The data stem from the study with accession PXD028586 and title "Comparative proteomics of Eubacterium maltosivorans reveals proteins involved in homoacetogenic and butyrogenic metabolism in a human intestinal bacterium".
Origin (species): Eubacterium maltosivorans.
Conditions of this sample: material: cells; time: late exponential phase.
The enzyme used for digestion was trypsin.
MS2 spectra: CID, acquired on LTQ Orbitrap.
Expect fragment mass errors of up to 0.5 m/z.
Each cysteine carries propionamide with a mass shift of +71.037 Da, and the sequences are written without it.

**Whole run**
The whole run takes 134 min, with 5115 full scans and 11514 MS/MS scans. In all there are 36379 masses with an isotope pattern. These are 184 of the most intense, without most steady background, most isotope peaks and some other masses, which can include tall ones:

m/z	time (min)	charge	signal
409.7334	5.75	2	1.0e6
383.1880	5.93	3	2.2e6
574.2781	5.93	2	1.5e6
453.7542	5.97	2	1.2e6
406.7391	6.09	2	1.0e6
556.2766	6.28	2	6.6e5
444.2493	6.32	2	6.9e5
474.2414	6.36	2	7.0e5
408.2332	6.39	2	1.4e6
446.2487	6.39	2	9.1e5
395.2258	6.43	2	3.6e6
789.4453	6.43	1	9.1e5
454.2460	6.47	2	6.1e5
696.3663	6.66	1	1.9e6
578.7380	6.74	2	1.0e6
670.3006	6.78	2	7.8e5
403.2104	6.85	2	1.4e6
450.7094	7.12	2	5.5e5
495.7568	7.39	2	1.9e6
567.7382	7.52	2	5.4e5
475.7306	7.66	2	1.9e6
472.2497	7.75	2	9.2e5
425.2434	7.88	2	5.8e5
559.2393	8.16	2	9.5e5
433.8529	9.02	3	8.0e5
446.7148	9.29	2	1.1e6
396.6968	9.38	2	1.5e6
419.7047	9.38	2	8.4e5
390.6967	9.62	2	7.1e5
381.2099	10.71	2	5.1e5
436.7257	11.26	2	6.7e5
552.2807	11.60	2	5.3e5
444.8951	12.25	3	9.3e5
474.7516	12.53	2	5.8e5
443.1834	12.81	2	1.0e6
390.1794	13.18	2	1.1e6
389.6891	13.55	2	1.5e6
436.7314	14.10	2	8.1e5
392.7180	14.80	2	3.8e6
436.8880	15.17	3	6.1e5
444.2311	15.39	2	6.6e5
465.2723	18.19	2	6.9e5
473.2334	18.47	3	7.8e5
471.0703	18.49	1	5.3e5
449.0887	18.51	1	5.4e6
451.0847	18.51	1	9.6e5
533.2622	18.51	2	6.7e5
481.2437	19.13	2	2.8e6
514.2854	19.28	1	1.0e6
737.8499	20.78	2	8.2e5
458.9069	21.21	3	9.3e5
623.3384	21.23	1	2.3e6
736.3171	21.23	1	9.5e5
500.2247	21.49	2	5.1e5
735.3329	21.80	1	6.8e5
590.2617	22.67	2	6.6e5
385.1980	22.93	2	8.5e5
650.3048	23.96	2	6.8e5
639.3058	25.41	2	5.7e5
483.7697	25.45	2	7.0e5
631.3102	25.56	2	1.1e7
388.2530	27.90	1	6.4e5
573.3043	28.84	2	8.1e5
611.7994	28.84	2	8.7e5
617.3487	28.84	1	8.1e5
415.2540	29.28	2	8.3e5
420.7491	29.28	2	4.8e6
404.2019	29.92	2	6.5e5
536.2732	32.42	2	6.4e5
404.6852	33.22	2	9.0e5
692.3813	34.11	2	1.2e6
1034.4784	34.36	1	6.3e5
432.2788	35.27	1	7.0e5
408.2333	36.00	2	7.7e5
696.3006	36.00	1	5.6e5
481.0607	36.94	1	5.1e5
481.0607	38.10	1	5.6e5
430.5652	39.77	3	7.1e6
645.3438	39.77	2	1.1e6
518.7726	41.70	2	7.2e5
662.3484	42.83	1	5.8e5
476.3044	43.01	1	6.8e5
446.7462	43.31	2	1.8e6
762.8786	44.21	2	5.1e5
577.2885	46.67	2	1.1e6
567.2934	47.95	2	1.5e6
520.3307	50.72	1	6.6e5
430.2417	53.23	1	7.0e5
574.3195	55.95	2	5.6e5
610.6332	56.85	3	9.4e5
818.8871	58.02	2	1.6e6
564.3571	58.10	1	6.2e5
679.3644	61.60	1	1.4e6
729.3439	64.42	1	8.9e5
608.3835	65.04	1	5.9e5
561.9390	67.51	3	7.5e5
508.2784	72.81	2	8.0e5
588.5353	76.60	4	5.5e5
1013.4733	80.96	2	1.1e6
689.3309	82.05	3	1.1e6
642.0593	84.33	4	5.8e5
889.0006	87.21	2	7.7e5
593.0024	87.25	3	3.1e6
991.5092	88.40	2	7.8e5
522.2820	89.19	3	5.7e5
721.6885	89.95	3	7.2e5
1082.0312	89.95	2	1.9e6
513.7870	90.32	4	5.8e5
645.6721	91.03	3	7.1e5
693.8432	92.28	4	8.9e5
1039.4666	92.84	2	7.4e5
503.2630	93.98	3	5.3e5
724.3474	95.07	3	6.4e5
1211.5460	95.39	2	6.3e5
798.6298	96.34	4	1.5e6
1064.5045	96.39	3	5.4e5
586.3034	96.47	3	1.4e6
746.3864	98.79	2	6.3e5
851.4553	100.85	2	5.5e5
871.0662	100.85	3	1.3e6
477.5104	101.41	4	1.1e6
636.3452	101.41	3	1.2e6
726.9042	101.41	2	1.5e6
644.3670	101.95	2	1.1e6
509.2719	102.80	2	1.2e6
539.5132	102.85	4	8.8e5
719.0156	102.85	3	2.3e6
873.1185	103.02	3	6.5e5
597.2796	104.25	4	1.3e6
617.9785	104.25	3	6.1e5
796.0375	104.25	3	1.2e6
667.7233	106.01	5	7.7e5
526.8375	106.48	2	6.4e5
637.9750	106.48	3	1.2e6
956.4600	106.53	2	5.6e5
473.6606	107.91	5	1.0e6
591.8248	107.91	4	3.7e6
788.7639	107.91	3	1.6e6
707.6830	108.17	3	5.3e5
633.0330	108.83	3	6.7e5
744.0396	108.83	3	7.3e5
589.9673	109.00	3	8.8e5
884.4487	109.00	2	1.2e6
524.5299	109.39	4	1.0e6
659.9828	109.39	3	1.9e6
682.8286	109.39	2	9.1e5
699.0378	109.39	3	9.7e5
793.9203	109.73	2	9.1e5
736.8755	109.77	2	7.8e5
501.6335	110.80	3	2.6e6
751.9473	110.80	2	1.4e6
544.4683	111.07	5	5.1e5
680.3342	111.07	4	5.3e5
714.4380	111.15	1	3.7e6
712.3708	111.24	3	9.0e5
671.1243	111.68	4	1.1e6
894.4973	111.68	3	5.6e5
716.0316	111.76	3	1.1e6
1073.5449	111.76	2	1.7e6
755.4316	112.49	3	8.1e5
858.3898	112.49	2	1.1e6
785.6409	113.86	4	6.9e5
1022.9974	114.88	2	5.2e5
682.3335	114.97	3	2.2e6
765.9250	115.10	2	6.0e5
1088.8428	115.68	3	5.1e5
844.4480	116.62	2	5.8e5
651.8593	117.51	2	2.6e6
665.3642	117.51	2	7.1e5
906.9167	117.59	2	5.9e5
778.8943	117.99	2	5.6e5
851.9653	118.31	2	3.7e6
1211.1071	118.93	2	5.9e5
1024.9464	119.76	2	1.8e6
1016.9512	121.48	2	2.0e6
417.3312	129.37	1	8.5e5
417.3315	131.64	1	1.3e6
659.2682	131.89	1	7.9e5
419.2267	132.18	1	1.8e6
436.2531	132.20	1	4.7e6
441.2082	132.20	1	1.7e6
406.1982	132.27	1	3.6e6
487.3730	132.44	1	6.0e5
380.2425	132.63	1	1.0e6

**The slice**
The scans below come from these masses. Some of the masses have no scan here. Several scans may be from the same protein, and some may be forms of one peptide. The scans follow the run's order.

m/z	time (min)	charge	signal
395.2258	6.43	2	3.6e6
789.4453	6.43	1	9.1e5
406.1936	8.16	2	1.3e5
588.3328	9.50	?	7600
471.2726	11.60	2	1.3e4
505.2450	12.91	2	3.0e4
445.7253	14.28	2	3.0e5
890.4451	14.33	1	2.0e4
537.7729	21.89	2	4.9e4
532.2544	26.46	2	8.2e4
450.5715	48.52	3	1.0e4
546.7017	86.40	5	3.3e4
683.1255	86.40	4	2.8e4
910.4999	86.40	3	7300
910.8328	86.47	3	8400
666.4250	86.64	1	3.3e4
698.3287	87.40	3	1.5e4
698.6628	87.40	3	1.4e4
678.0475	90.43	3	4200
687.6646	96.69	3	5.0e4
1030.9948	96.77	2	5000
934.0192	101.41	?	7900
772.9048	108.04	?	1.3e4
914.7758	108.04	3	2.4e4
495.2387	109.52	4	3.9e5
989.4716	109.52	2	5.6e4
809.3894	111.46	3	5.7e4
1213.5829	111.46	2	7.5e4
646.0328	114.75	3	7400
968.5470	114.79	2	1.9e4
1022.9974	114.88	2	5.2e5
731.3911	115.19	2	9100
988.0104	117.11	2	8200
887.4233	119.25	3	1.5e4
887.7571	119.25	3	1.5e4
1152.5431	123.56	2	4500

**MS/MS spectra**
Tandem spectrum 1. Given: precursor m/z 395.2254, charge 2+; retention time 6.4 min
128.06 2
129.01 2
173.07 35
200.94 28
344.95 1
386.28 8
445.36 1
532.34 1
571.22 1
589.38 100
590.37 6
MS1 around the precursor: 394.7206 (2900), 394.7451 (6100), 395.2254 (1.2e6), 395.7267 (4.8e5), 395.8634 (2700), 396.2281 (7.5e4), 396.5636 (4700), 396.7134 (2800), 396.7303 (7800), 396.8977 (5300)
Match: TVGSGAVAK
Confidence in the match: 90%
From: Elongation factor Tu (tuf, A0A2A5TGZ6)
Fragment assignments:
589.38: y(7)
173.07: a(2)
200.94: b(2)
386.28: prec-H2O++
590.37: y(7) isotope

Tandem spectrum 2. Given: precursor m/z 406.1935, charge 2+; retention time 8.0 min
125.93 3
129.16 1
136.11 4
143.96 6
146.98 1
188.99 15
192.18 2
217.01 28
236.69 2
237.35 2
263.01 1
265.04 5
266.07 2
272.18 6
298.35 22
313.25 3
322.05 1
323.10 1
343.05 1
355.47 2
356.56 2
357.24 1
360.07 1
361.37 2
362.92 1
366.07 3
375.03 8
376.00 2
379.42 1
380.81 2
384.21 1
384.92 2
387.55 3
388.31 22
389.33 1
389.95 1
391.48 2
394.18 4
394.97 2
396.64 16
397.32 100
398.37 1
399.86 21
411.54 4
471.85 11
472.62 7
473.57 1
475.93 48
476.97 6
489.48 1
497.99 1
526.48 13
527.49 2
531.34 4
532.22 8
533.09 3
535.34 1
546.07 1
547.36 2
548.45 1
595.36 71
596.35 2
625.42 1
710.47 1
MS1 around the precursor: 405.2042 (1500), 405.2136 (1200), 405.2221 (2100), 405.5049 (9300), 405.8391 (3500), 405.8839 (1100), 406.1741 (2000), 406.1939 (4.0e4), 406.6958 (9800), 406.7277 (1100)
Match: DTPSYTK
Confidence in the match: 80%
From: Bifunctional protein FolD (folD, A0A4P9CB19), if the peptide is right
Fragment assignments:
397.32: prec-H2O++
595.36: y(5)
217.01: b(2)
298.35: y(5)++
188.99: a(2)
136.11: imm. Y
394.18: y(3)-NH3
596.35: y(5) isotope

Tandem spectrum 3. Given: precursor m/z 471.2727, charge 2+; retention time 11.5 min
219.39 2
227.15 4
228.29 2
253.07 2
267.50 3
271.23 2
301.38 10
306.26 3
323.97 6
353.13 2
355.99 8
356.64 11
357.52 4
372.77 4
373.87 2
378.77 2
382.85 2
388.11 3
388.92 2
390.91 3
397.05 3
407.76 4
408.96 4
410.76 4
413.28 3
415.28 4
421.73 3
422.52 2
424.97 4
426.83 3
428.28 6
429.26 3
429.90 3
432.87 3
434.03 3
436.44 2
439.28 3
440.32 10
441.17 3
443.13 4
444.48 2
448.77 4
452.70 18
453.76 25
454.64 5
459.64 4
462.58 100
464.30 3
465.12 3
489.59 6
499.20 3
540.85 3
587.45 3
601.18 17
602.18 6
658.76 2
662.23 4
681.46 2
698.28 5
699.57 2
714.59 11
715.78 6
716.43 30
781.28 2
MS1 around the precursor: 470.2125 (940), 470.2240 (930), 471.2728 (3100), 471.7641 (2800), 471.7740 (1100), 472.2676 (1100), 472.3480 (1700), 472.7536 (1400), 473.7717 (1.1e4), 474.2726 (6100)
Match: not identified

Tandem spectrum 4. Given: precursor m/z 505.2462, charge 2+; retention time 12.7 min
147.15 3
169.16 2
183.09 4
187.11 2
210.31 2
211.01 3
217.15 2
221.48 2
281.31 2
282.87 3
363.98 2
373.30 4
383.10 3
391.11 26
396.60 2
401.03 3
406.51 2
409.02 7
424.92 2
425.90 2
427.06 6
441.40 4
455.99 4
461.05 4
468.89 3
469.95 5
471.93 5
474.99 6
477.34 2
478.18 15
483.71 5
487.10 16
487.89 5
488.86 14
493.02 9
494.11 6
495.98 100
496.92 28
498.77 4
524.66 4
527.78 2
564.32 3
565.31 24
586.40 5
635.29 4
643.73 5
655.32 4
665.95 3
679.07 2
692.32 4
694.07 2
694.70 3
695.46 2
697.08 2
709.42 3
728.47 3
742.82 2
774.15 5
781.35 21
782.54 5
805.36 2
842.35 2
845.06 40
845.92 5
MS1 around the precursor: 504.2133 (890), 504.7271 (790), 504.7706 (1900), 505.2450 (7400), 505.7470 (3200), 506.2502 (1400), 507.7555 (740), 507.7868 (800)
Match: EVSESM(ox)LAK
Confidence in the match: 98%
From: Bifunctional protein FolD (folD, A0A4P9CB19)
Fragment assignments:
495.98: prec-H2O++
391.11: y(7)++
565.31: y(5)
781.35: y(7)
478.18: y(4)
782.54: y(7) isotope
147.15: y(1)
211.01: b(2)-H2O

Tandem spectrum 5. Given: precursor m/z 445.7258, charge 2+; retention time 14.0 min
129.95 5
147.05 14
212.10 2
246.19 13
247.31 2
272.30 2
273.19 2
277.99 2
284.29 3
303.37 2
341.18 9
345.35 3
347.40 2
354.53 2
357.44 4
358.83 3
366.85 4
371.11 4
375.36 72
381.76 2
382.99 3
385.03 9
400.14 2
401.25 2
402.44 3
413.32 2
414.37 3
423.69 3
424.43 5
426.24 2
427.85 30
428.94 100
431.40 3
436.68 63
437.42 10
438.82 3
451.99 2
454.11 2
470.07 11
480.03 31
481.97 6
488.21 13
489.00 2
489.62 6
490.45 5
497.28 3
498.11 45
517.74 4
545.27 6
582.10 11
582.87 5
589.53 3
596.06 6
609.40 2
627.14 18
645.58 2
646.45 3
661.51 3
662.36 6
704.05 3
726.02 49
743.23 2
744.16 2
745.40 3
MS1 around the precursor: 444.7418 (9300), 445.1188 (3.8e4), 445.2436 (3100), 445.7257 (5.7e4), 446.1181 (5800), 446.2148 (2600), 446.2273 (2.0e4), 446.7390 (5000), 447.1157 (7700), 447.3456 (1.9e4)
Match: EGDTIEVK
Confidence in the match: 99%
From: Small ribosomal subunit protein uS4 (rpsD, A0A4P9CAH6)
Fragment assignments:
375.36: y(3)
436.68: prec-H2O++
498.11: b(5)-H2O
627.14: b(6)-H2O
147.05: y(1)
488.21: y(4)
246.19: y(2)
385.03: b(4)-H2O

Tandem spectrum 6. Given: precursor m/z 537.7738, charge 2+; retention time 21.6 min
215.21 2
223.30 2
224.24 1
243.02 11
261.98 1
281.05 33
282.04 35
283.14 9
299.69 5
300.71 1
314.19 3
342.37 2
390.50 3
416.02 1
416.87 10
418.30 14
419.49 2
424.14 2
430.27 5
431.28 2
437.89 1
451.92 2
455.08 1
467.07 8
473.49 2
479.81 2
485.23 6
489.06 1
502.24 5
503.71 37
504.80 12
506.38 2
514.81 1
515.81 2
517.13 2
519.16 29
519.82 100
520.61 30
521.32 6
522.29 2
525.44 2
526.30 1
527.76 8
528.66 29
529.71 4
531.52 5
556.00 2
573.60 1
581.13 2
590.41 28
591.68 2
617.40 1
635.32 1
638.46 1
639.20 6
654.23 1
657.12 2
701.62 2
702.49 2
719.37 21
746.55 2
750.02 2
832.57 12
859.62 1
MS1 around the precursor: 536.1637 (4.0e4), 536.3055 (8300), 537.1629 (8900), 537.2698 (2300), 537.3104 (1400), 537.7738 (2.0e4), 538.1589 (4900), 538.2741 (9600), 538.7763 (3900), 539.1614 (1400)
Match: EILEATENR
Confidence in the match: 99%
From: Small ribosomal subunit protein uS4 (rpsD, A0A4P9CAH6)
Fragment assignments:
519.16: y(4)
528.66: prec-H2O++
590.41: y(5)
719.37: y(6)
418.30: y(3)
832.57: y(7)
243.02: b(2)
416.87: y(7)++
485.23: b(4)
502.24: y(4)-NH3
215.21: a(2)
473.49: y(8)++
419.49: y(3) isotope

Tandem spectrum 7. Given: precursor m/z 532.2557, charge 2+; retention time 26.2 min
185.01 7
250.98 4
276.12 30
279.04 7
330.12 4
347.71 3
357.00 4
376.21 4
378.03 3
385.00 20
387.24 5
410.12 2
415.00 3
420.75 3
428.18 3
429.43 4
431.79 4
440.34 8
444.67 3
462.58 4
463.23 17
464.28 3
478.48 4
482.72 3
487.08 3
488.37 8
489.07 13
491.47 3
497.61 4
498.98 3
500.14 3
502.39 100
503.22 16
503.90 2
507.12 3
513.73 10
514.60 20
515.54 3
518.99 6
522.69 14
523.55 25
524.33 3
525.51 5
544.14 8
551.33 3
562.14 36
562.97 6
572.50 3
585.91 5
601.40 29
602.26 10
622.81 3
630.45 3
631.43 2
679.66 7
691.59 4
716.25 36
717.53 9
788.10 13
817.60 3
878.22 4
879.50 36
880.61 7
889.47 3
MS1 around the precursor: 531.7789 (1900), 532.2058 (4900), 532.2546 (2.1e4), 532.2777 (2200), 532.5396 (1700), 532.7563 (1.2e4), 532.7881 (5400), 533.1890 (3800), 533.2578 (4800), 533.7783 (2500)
Match: SPYDVPETR
Confidence in the match: 99%
From: Carbon monoxide dehydrogenase (CPZ25_018710, A0A4P9CC58)
Fragment assignments:
502.39: y(4)
716.25: y(6)
562.14: b(5)
879.50: y(7)
276.12: y(2)
601.40: y(5)
523.55: prec-H2O++
463.23: b(4)
503.22: y(4) isotope
788.10: b(7)
489.07: y(8)++
602.26: y(5) isotope
440.34: y(7)++
544.14: b(5)-H2O
185.01: b(2)
880.61: y(7) isotope
562.97: b(5) isotope
387.24: y(3)-H2O
330.12: b(3)-H2O
889.47: b(8)
464.28: b(4) isotope

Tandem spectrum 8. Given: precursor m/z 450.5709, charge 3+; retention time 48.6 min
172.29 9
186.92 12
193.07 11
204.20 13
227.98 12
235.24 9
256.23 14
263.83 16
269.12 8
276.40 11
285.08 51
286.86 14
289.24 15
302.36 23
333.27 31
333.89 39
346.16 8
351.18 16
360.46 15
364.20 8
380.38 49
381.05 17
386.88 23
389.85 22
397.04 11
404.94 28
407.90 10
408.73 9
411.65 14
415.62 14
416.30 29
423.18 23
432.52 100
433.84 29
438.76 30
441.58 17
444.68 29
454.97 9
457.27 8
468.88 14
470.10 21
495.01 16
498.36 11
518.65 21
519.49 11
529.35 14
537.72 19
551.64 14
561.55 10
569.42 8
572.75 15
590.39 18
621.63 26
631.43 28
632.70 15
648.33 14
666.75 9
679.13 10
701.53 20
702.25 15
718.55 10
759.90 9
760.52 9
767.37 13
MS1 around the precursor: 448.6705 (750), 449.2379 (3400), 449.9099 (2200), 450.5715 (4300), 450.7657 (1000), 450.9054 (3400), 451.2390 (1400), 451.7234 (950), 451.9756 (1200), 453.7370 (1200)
Match: FKEILEATENR
Confidence in the match: 95%
From: Small ribosomal subunit protein uS4 (rpsD, A0A4P9CAH6)
Fragment assignments:
416.30: b(7)++
631.43: b(5)
590.39: y(5)
381.05: b(6)++
360.46: y(6)++
289.24: y(2)
760.52: b(6)

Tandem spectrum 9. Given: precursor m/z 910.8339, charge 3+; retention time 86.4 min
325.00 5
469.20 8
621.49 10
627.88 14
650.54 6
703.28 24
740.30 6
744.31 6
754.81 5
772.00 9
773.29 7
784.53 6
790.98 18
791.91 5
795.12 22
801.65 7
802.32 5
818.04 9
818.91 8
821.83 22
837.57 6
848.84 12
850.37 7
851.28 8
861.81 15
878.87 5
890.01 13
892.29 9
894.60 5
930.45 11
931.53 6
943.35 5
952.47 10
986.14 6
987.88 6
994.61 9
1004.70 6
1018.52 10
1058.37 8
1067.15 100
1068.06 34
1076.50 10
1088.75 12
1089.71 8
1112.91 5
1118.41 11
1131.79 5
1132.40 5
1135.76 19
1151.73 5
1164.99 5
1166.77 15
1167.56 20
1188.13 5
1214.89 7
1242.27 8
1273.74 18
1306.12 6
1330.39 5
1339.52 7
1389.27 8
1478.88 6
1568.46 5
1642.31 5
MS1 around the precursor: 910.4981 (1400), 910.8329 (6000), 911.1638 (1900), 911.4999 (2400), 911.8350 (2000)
Match: GQVLAKPGSIHPHTHFTAQVYVLTK selected as M+1
Confidence in the match: 85%
From: Elongation factor Tu (tuf, A0A2A5TGZ6)
Fragment assignments:
1067.15: y(19)++
703.28: b(20)+++ or b(14)-H2O++
821.83: y(14)++
1135.76: b(21)++
1166.77: y(21)++
861.81: b(24)+++
890.01: y(15)++
848.84: y(23)+++
1088.75: b(11)
1018.52: y(18)++
772.00: b(15)-H2O++
1089.71: b(11) isotope
469.20: b(5)
850.37: y(7)
1151.73: y(10)-H2O

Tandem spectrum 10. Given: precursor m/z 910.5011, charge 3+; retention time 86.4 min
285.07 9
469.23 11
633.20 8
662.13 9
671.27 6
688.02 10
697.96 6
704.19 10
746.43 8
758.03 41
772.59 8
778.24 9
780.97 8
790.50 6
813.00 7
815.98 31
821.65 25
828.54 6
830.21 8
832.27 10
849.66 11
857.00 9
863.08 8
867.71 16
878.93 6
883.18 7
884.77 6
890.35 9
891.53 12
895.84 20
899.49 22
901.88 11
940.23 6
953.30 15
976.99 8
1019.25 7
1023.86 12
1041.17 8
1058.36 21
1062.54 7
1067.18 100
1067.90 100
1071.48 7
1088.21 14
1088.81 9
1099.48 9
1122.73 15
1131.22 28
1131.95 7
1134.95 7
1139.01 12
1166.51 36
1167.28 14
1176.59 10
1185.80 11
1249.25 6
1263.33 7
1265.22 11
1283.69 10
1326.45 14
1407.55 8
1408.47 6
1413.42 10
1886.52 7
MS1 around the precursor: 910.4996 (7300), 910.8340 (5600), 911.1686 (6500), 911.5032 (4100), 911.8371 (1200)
Match: GQVLAKPGSIHPHTHFTAQVYVLTK
Confidence in the match: 90%
From: Elongation factor Tu (tuf, A0A2A5TGZ6)
Fragment assignments:
1067.18: y(19)++
1166.51: y(21)++
815.98: y(22)+++
1131.22: y(20)++
821.65: y(14)++
891.53: y(24)+++
469.23: b(5)
1176.59: b(22)-NH3++ or b(22)-H2O++
1283.69: b(24)-NH3++ or b(24)-H2O++
778.24: y(21)+++
285.07: b(3)
662.13: b(13)++
890.35: y(15)++
1088.81: b(11)
780.97: b(15)++
1407.55: y(12)
1071.48: b(11)-NH3
790.50: b(22)+++
1408.47: y(12) isotope

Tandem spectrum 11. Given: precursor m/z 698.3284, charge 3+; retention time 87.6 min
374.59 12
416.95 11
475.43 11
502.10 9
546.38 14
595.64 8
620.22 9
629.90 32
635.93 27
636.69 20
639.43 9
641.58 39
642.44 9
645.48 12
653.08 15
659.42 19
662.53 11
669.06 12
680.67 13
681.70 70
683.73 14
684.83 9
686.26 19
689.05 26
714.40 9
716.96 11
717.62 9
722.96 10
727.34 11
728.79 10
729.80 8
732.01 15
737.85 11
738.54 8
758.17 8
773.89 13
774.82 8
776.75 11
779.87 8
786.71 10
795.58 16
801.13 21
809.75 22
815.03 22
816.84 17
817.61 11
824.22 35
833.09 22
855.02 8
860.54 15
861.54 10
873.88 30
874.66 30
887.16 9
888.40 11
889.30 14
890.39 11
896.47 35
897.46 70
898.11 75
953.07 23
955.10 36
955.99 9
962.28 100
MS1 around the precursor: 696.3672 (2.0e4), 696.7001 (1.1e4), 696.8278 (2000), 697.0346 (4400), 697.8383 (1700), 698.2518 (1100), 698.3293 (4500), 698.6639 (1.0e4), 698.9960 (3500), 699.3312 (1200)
Match: GIEFGDLGDDGKLDDATAAGR
Confidence in the match: 99%
From: 4Fe-4S dicluster domain-containing protein (CPZ25_004980, A0A2A5TG25)
Fragment assignments:
962.28: y(19)++
897.46: y(18)++
681.70: y(14)++
641.58: y(19)+++
824.22: y(17)++
659.42: b(13)++
795.58: y(16)++
653.08: y(13)++
860.54: b(17)++
546.38: y(6)
889.30: y(9)
475.43: y(5)
716.96: b(14)++
737.85: y(15)++
595.64: y(12)++

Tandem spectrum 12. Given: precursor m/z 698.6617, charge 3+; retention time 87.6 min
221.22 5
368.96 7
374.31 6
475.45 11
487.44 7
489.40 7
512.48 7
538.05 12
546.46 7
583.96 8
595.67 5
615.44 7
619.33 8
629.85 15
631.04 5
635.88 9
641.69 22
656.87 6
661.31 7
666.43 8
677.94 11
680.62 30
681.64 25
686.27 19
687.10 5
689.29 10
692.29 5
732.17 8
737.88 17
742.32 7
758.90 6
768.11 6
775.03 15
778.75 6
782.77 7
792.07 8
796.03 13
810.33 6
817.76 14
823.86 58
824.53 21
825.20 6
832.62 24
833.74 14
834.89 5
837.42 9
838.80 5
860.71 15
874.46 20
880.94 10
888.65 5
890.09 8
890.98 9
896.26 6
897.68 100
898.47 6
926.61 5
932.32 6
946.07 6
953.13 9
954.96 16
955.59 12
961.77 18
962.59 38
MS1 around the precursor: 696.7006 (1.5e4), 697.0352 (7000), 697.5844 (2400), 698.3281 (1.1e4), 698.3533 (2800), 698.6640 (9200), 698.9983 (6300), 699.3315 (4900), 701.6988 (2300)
Match: GIEFGDLGDDGKLDDATAAGR selected as M+1
Confidence in the match: 99%
From: 4Fe-4S dicluster domain-containing protein (CPZ25_004980, A0A2A5TG25)
Fragment assignments:
897.68: y(18)++
823.86: y(17)++
641.69: y(19)+++
961.77: y(19)++
737.88: y(15)++
860.71: b(17)++
538.05: y(11)++
475.45: y(5)
953.13: y(19)-H2O++
619.33: b(6)
546.46: y(6)
661.31: y(7)
374.31: y(4)

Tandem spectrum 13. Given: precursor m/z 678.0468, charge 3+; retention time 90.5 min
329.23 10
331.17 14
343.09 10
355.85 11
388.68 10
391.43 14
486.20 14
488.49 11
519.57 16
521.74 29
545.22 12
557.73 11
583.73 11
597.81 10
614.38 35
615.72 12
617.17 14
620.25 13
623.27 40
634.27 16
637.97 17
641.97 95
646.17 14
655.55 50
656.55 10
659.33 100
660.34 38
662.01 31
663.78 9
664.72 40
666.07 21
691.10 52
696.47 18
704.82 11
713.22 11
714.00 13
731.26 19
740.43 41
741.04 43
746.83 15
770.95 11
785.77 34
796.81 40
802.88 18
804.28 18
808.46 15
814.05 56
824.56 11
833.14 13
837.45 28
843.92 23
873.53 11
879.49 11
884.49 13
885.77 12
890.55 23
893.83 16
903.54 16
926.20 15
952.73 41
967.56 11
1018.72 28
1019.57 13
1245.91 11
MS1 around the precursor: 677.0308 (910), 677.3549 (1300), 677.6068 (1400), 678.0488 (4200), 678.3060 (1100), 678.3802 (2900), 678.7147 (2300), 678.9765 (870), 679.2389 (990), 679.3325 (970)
Match: KVNVPSYLIKEGDTIEVK
Confidence in the match: 90%
From: Small ribosomal subunit protein uS4 (rpsD, A0A4P9CAH6)
Fragment assignments:
952.73: y(17)++
796.81: y(14)++
664.72: b(12)++
623.27: y(11)++
1018.72: y(9)
890.55: y(8)
884.49: b(8)-NH3
1019.57: y(9) isotope
873.53: a(8) or y(8)-NH3
488.49: y(4)

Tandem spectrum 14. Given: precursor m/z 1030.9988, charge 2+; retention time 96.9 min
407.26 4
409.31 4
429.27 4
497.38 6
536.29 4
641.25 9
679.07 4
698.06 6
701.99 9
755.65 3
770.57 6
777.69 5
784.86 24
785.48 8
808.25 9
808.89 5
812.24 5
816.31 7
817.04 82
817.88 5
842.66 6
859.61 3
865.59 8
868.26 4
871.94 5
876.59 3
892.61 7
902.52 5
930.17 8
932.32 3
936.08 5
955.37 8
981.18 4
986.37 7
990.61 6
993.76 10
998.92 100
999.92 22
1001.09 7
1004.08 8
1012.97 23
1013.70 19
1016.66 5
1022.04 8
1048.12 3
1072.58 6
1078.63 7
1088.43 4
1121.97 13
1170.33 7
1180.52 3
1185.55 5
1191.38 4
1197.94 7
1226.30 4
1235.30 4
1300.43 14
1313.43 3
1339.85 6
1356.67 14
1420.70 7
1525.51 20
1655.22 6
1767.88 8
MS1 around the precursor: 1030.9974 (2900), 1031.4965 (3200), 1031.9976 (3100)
Match: ALEDPDGEWGDKIVELM(ox)K
Confidence in the match: 99%
From: Elongation factor Tu (tuf, A0A2A5TGZ6)
Fragment assignments:
817.04: y(14)++
1525.51: b(14)
701.99: y(12)-H2O++
641.25: b(6)
1767.88: b(16)
930.17: y(16)-H2O++
1022.04: prec-H2O++
1420.70: y(12)
1185.55: b(11)
407.26: y(3)
536.29: y(4)
429.27: b(4)
876.59: y(7)
859.61: y(7)-NH3
1313.43: b(12)

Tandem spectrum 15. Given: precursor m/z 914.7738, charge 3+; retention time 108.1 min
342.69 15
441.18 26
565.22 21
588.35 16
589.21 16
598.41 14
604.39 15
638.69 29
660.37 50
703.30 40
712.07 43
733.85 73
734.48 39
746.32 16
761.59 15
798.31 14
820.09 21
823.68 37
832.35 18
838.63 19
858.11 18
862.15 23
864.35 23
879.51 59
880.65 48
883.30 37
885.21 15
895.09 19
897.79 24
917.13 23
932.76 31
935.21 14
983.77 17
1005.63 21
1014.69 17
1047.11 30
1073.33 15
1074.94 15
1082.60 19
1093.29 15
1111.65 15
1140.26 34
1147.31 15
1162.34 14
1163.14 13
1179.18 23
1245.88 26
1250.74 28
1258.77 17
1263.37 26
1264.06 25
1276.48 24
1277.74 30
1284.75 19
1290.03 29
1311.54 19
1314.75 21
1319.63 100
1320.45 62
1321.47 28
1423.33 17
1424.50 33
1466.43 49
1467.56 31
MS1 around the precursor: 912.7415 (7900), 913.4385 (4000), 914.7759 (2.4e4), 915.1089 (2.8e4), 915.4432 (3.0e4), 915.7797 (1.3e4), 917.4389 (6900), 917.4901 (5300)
Match: MGKSSIEVESVEFPEDVTQADFVAK
Confidence in the match: 99%
From: Bifunctional protein FolD (folD, A0A4P9CB19)
Fragment assignments:
1319.63: y(12)
733.85: y(13)++
1320.45: y(12) isotope
879.51: y(8)
660.37: y(12)++
712.07: b(13)++
883.30: b(16)++
1140.26: b(21)++
932.76: b(17)++
1047.11: b(19)++
1277.74: y(23)++
638.69: b(12)++
1263.37: b(23)++
1276.48: b(12)
1005.63: y(18)++
1082.60: b(20)++
832.35: b(8)
604.39: b(6)
798.31: y(14)++

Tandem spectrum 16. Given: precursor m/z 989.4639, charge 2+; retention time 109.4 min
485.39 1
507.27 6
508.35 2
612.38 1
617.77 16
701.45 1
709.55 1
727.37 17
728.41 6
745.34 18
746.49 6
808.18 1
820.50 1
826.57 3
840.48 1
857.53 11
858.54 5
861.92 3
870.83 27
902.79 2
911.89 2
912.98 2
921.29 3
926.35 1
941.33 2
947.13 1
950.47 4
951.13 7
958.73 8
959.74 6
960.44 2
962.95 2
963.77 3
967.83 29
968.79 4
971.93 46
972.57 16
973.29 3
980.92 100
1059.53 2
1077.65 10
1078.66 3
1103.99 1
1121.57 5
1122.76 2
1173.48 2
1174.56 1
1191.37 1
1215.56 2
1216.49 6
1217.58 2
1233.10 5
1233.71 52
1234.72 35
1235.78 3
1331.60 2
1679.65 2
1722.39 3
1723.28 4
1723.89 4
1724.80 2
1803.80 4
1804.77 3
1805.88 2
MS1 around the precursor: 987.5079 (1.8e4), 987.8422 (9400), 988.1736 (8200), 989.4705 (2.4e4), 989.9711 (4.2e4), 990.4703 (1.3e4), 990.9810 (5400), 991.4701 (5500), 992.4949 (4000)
Match: HTPFFDGYRPQFYFR
Confidence in the match: 90%
From: Elongation factor Tu (tuf, A0A2A5TGZ6)
Fragment assignments:
980.92: prec-H2O++
1233.71: y(9)
1234.72: y(9) isotope
870.83: y(13)++
745.34: b(6)
727.37: b(6)-H2O
617.77: y(9)++
857.53: y(6)
728.41: b(6)-H2O isotope
746.49: b(6) isotope
507.27: y(7)++
1121.57: b(9)
858.54: y(6) isotope
1803.80: b(14)
921.29: y(14)++
1804.77: b(14) isotope
1122.76: b(9) isotope
485.39: y(3)
612.38: b(5)-H2O

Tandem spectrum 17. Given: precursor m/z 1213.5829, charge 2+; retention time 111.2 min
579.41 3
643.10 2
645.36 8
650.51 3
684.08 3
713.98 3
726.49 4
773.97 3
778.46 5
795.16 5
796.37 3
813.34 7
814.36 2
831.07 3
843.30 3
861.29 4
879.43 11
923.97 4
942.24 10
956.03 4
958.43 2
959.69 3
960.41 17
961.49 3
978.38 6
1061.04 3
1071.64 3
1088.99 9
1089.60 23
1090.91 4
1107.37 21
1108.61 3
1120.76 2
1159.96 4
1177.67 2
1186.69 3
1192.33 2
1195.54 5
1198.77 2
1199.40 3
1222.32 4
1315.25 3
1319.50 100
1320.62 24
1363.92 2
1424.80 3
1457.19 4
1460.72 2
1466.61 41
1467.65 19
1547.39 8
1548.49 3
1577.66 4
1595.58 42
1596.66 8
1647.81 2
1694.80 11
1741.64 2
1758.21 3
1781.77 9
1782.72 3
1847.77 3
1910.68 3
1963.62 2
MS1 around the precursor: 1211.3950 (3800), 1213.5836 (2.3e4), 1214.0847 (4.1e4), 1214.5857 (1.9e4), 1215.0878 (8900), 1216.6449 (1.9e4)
Against scan 15, this peptide measures about 316.15 Da lighter. Shared peaks include scan 15's y(8) and y(12). Moved by the same mass: that scan's b(12) to 960.41 (b(9) here).
Match: SSIEVESVEFPEDVTQADFVAK
Confidence in the match: 99%
From: Bifunctional protein FolD (folD, A0A4P9CB19)
Fragment assignments:
1319.50: y(12)
1595.58: y(14)
1466.61: y(13)
1320.62: y(12) isotope
1089.60: b(10)-H2O
1107.37: b(10)
1467.65: y(13) isotope
960.41: b(9)
879.43: y(8)
1694.80: y(15)
942.24: b(9)-H2O
1781.77: y(16)
1596.66: y(14) isotope
645.36: b(6)
813.34: b(8)-H2O
978.38: y(9)
778.46: y(7)
861.29: y(8)-H2O
1577.66: y(14)-H2O
956.03: y(17)++
1847.77: b(17)
1910.68: y(17)
1782.72: y(16) isotope
579.41: y(5)
814.36: b(8)-H2O isotope

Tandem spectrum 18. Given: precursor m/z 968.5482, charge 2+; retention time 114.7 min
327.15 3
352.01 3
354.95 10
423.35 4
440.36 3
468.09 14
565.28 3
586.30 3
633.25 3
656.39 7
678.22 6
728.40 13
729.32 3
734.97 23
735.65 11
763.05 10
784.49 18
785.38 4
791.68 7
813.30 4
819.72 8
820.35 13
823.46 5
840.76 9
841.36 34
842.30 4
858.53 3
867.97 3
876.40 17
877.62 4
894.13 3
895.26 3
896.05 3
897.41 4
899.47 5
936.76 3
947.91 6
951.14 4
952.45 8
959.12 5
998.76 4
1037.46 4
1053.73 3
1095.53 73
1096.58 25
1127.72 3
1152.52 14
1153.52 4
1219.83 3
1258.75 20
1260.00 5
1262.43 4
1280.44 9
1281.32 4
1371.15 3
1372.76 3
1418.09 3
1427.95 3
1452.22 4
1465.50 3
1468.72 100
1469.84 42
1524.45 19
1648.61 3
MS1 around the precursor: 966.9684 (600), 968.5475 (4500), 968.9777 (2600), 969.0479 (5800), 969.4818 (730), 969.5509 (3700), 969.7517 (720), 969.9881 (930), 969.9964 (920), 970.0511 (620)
Match: LAIGLPLYPVDQPSPISR
Confidence in the match: 99%
From: 4Fe-4S dicluster domain-containing protein (CPZ25_004980, A0A2A5TG25)
Fragment assignments:
1468.72: y(13)
1095.53: y(10)
1469.84: y(13) isotope
841.36: b(8)
1096.58: y(10) isotope
734.97: y(13)++
1258.75: y(11)
784.49: y(7)
876.40: y(16)++
1152.52: b(11)
468.09: b(5)
820.35: y(15)++
354.95: b(4)
1280.44: b(12)
656.39: y(6)
678.22: b(7)
823.46: b(8)-H2O
899.47: y(8)
842.30: b(8) isotope
1153.52: b(11) isotope
1281.32: b(12) isotope
1037.46: b(10)
813.30: a(8)
785.38: y(7) isotope
440.36: a(5)
565.28: b(6)
327.15: a(4)

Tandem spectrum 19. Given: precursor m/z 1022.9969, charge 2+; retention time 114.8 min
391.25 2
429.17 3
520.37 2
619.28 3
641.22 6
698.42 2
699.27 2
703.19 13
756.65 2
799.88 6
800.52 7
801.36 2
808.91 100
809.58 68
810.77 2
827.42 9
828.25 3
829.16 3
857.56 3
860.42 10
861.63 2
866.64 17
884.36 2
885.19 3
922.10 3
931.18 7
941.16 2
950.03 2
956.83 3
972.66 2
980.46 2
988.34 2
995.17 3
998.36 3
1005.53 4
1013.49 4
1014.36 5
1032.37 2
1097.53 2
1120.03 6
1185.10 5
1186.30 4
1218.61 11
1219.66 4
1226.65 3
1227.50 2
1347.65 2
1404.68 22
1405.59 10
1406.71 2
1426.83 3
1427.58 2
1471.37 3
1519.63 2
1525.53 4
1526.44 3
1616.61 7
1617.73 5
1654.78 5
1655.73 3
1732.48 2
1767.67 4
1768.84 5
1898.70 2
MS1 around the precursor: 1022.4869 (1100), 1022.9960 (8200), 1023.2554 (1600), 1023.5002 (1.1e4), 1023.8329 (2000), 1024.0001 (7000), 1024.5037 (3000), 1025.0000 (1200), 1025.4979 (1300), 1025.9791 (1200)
Relative to scan 14, the neutral mass is about 16.00 Da lighter. Recurring here: that scan's b(4), b(6), b(14) and b(16). Moved by the same mass, divided by the ion's charge: scan 14's y(3) to 391.25, y(4) to 520.37, y(7) to 860.42, y(12) to 1404.68, y(14)++ to 808.91.
Match: ALEDPDGEWGDKIVELMK
Confidence in the match: 99%
From: Elongation factor Tu (tuf, A0A2A5TGZ6)
Fragment assignments:
808.91: y(14)++
1404.68: y(12)
866.64: y(15)++
703.19: y(12)++
1218.61: y(10)
1405.59: y(12) isotope
860.42: y(7)
827.42: b(8)
1616.61: y(14)
641.22: b(6)
1654.78: b(15)
1617.73: y(14) isotope
1768.84: b(16) isotope
1525.53: b(14)
1219.66: y(10) isotope
1767.67: b(16)
1013.49: b(9)
1655.73: b(15) isotope
429.17: b(4)
619.28: y(5)
1526.44: b(14) isotope
828.25: b(8) isotope
520.37: y(4)
391.25: y(3)
1898.70: b(17)
1519.63: y(13)
1347.65: y(11)

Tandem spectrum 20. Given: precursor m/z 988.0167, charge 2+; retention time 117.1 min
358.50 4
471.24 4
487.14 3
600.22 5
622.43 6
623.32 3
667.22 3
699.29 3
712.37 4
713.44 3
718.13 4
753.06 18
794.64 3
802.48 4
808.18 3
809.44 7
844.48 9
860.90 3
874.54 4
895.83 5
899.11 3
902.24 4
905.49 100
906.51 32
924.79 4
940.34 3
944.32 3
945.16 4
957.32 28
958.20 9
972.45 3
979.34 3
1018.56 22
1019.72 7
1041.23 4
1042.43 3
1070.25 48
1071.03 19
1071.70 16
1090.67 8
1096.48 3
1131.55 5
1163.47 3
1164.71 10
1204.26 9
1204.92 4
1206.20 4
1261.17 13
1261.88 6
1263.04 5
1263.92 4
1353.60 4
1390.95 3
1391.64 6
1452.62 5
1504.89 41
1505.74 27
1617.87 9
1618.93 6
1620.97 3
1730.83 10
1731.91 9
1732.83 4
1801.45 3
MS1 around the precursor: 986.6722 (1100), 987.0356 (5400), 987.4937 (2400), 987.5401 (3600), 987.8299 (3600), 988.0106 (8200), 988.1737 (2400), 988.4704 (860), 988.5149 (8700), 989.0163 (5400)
Match: VEEIPFEIIPGEVANYR
Confidence in the match: 99%
From: 4Fe-4S dicluster domain-containing protein (CPZ25_004980, A0A2A5TG25)
Fragment assignments:
905.49: y(8)
1504.89: y(13)
906.51: y(8) isotope
957.32: b(8)
1018.56: y(9)
753.06: y(13)++
958.20: b(8) isotope
1617.87: y(14)
844.48: b(7)
1019.72: y(9) isotope
809.44: y(14)++
622.43: y(5)
1618.93: y(14) isotope
1452.62: b(13)
1131.55: y(10)
1353.60: b(12)
471.24: b(4)
623.32: y(5) isotope
1620.97: b(15)-NH3

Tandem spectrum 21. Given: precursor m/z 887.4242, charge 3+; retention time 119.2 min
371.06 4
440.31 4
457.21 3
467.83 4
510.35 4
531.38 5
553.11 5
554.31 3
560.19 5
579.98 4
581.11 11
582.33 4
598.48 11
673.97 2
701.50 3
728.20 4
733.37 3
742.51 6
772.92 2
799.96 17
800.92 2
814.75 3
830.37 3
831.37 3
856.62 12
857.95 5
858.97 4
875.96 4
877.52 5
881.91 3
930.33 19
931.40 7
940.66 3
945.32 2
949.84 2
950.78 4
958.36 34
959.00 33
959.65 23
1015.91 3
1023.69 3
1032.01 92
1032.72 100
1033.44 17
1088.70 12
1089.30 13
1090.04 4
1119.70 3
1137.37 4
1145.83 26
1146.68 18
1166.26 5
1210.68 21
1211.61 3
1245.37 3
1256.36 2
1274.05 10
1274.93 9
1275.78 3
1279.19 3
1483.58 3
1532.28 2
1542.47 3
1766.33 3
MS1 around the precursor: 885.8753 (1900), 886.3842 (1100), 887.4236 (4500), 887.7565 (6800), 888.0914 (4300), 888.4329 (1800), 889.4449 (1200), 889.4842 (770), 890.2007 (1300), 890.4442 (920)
Match: IGAENIFGFLDYSDQISGSDRNNK
Confidence in the match: 99%
From: Carbon monoxide dehydrogenase (CPZ25_018710, A0A4P9CC58)
Fragment assignments:
1032.01: y(18)++
958.36: y(17)++
1145.83: y(20)++
930.33: y(16)++
799.96: y(14)++
1088.70: y(19)++
856.62: y(15)++
598.48: b(6)
1274.05: y(23)++
742.51: y(13)++
877.52: y(8)
531.38: y(4)
1483.58: y(13)

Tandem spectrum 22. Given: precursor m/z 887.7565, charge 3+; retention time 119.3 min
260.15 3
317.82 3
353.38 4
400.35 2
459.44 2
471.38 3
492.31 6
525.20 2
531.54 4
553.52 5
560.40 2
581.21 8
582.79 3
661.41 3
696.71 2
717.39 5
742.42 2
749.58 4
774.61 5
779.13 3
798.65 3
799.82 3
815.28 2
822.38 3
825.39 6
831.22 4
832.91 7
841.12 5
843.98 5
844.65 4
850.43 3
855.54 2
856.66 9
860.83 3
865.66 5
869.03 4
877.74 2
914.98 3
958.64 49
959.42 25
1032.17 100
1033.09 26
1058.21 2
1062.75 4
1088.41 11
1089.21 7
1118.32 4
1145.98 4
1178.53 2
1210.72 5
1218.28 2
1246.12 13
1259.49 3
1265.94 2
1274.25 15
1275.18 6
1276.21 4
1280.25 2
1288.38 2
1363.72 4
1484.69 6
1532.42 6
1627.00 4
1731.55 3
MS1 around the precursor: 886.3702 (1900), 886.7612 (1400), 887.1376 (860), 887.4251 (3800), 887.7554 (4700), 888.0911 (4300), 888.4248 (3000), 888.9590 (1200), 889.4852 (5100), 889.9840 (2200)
Match: IGAEN(deam)IFGFLDYSDQISGSDRNNK
Confidence in the match: 45%
Not ruled out: IGAENIFGFLDYSDQ(deam)ISGSDRNNK (15%); IGAENIFGFLDYSDQISGSDRNNK selected as M+1 (10%); IGAENIFGFLDYSDQISGSDRN(deam)NK (10%)
From: Carbon monoxide dehydrogenase (CPZ25_018710, A0A4P9CC58)
Fragment assignments, taking the likeliest candidate:
1032.17: y(18)++
958.64: y(17)++
1274.25: y(23)++
1246.12: y(22)++
1088.41: y(19)++
856.66: y(15)++
581.21: b(6)-H2O
1210.72: y(21)++
1145.98: y(20)++
799.82: y(14)++
1178.53: b(11)
742.42: y(13)++

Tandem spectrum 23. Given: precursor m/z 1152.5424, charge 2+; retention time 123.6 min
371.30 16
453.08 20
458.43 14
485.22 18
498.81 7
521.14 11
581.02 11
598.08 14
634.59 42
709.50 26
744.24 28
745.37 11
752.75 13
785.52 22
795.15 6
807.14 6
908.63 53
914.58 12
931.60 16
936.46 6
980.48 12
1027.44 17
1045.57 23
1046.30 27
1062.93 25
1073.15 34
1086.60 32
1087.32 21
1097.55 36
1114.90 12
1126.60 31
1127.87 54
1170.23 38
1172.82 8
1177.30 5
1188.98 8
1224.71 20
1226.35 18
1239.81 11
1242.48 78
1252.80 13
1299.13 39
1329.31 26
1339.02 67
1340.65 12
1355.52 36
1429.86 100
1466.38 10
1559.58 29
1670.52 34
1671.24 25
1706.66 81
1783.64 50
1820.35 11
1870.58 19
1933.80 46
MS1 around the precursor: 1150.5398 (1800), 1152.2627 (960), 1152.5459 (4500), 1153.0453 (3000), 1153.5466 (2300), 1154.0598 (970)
Match: IGAENIFGFLDYSDQISGSDR
Confidence in the match: 99%
From: Carbon monoxide dehydrogenase (CPZ25_018710, A0A4P9CC58)
Fragment assignments:
1706.66: y(15)
1242.48: y(11)
1783.64: b(16)
1933.80: y(17)
634.59: y(6)
1355.52: y(12)
1670.52: b(15)
1559.58: y(14)
744.24: y(7)-H2O
1045.57: b(10)-NH3
785.52: b(8)-NH3
1870.58: b(17)
485.22: b(5)
371.30: b(4)
598.08: b(6)
1340.65: b(12)
521.14: y(5)
581.02: b(6)-NH3
1177.30: b(11)

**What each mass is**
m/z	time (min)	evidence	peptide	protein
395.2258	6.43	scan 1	TVGSGAVAK	tuf
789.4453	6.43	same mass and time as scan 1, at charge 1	TVGSGAVAK	tuf
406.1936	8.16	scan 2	DTPSYTK (uncertain)	folD, if the peptide is right
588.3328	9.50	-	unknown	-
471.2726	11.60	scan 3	unknown	-
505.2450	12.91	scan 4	EVSESM(ox)LAK	folD
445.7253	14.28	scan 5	EGDTIEVK	rpsD
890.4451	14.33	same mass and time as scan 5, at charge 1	EGDTIEVK	rpsD
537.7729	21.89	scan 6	EILEATENR	rpsD
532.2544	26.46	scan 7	SPYDVPETR	Carbon monoxide dehydrogenase (A0A4P9CC58)
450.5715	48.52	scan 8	FKEILEATENR	rpsD
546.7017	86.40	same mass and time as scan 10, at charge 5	GQVLAKPGSIHPHTHFTAQVYVLTK	tuf
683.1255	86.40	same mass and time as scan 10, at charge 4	GQVLAKPGSIHPHTHFTAQVYVLTK	tuf
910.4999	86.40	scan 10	GQVLAKPGSIHPHTHFTAQVYVLTK	tuf
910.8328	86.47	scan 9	GQVLAKPGSIHPHTHFTAQVYVLTK selected as M+1	tuf
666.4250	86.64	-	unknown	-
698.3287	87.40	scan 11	GIEFGDLGDDGKLDDATAAGR	4Fe-4S dicluster domain-containing protein (A0A2A5TG25)
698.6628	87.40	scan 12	GIEFGDLGDDGKLDDATAAGR selected as M+1	4Fe-4S dicluster domain-containing protein (A0A2A5TG25)
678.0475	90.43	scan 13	KVNVPSYLIKEGDTIEVK	rpsD
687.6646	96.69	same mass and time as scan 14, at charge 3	ALEDPDGEWGDKIVELM(ox)K	tuf
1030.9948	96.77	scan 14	ALEDPDGEWGDKIVELM(ox)K	tuf
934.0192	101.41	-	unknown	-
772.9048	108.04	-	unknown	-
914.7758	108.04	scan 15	MGKSSIEVESVEFPEDVTQADFVAK	folD
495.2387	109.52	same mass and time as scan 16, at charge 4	HTPFFDGYRPQFYFR	tuf
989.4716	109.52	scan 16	HTPFFDGYRPQFYFR	tuf
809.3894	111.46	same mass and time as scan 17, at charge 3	SSIEVESVEFPEDVTQADFVAK	folD
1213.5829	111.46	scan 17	SSIEVESVEFPEDVTQADFVAK	folD
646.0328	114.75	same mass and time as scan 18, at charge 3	LAIGLPLYPVDQPSPISR	4Fe-4S dicluster domain-containing protein (A0A2A5TG25)
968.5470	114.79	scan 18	LAIGLPLYPVDQPSPISR	4Fe-4S dicluster domain-containing protein (A0A2A5TG25)
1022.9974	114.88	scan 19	ALEDPDGEWGDKIVELMK	tuf
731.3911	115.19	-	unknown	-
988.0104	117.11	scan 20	VEEIPFEIIPGEVANYR	4Fe-4S dicluster domain-containing protein (A0A2A5TG25)
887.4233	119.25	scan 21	IGAENIFGFLDYSDQISGSDRNNK	Carbon monoxide dehydrogenase (A0A4P9CC58)
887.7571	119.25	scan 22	IGAEN(deam)IFGFLDYSDQISGSDRNNK (modification uncertain)	Carbon monoxide dehydrogenase (A0A4P9CC58)
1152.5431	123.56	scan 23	IGAENIFGFLDYSDQISGSDR	Carbon monoxide dehydrogenase (A0A4P9CC58)

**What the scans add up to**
- Scans 1, 9, 10, 14, 16 and 19: 4 peptides of Elongation factor Tu (tuf, A0A2A5TGZ6). These scans cover residues 179-196, 292-316, 322-336 and 385-393 of its 397 residues.
- Scans 4, 15 and 17: 3 peptides of Bifunctional protein FolD (folD, A0A4P9CB19). These scans cover residues 10-18 and 57-81 of its 300 residues. Scan 2 may belong here too.
- Scans 5, 6, 8 and 13: 4 peptides of Small ribosomal subunit protein uS4 (rpsD, A0A4P9CAH6). These scans cover residues 132-149 and 158-168 of its 209 residues.
- Scans 7, 21, 22 and 23: 3 peptides of Carbon monoxide dehydrogenase (CPZ25_018710, A0A4P9CC58). These scans cover residues 210-242 of its 260 residues.
- Scans 11, 12, 18 and 20: 3 peptides of 4Fe-4S dicluster domain-containing protein (CPZ25_004980, A0A2A5TG25). These scans cover residues 33-49, 65-82 and 379-399 of its 506 residues.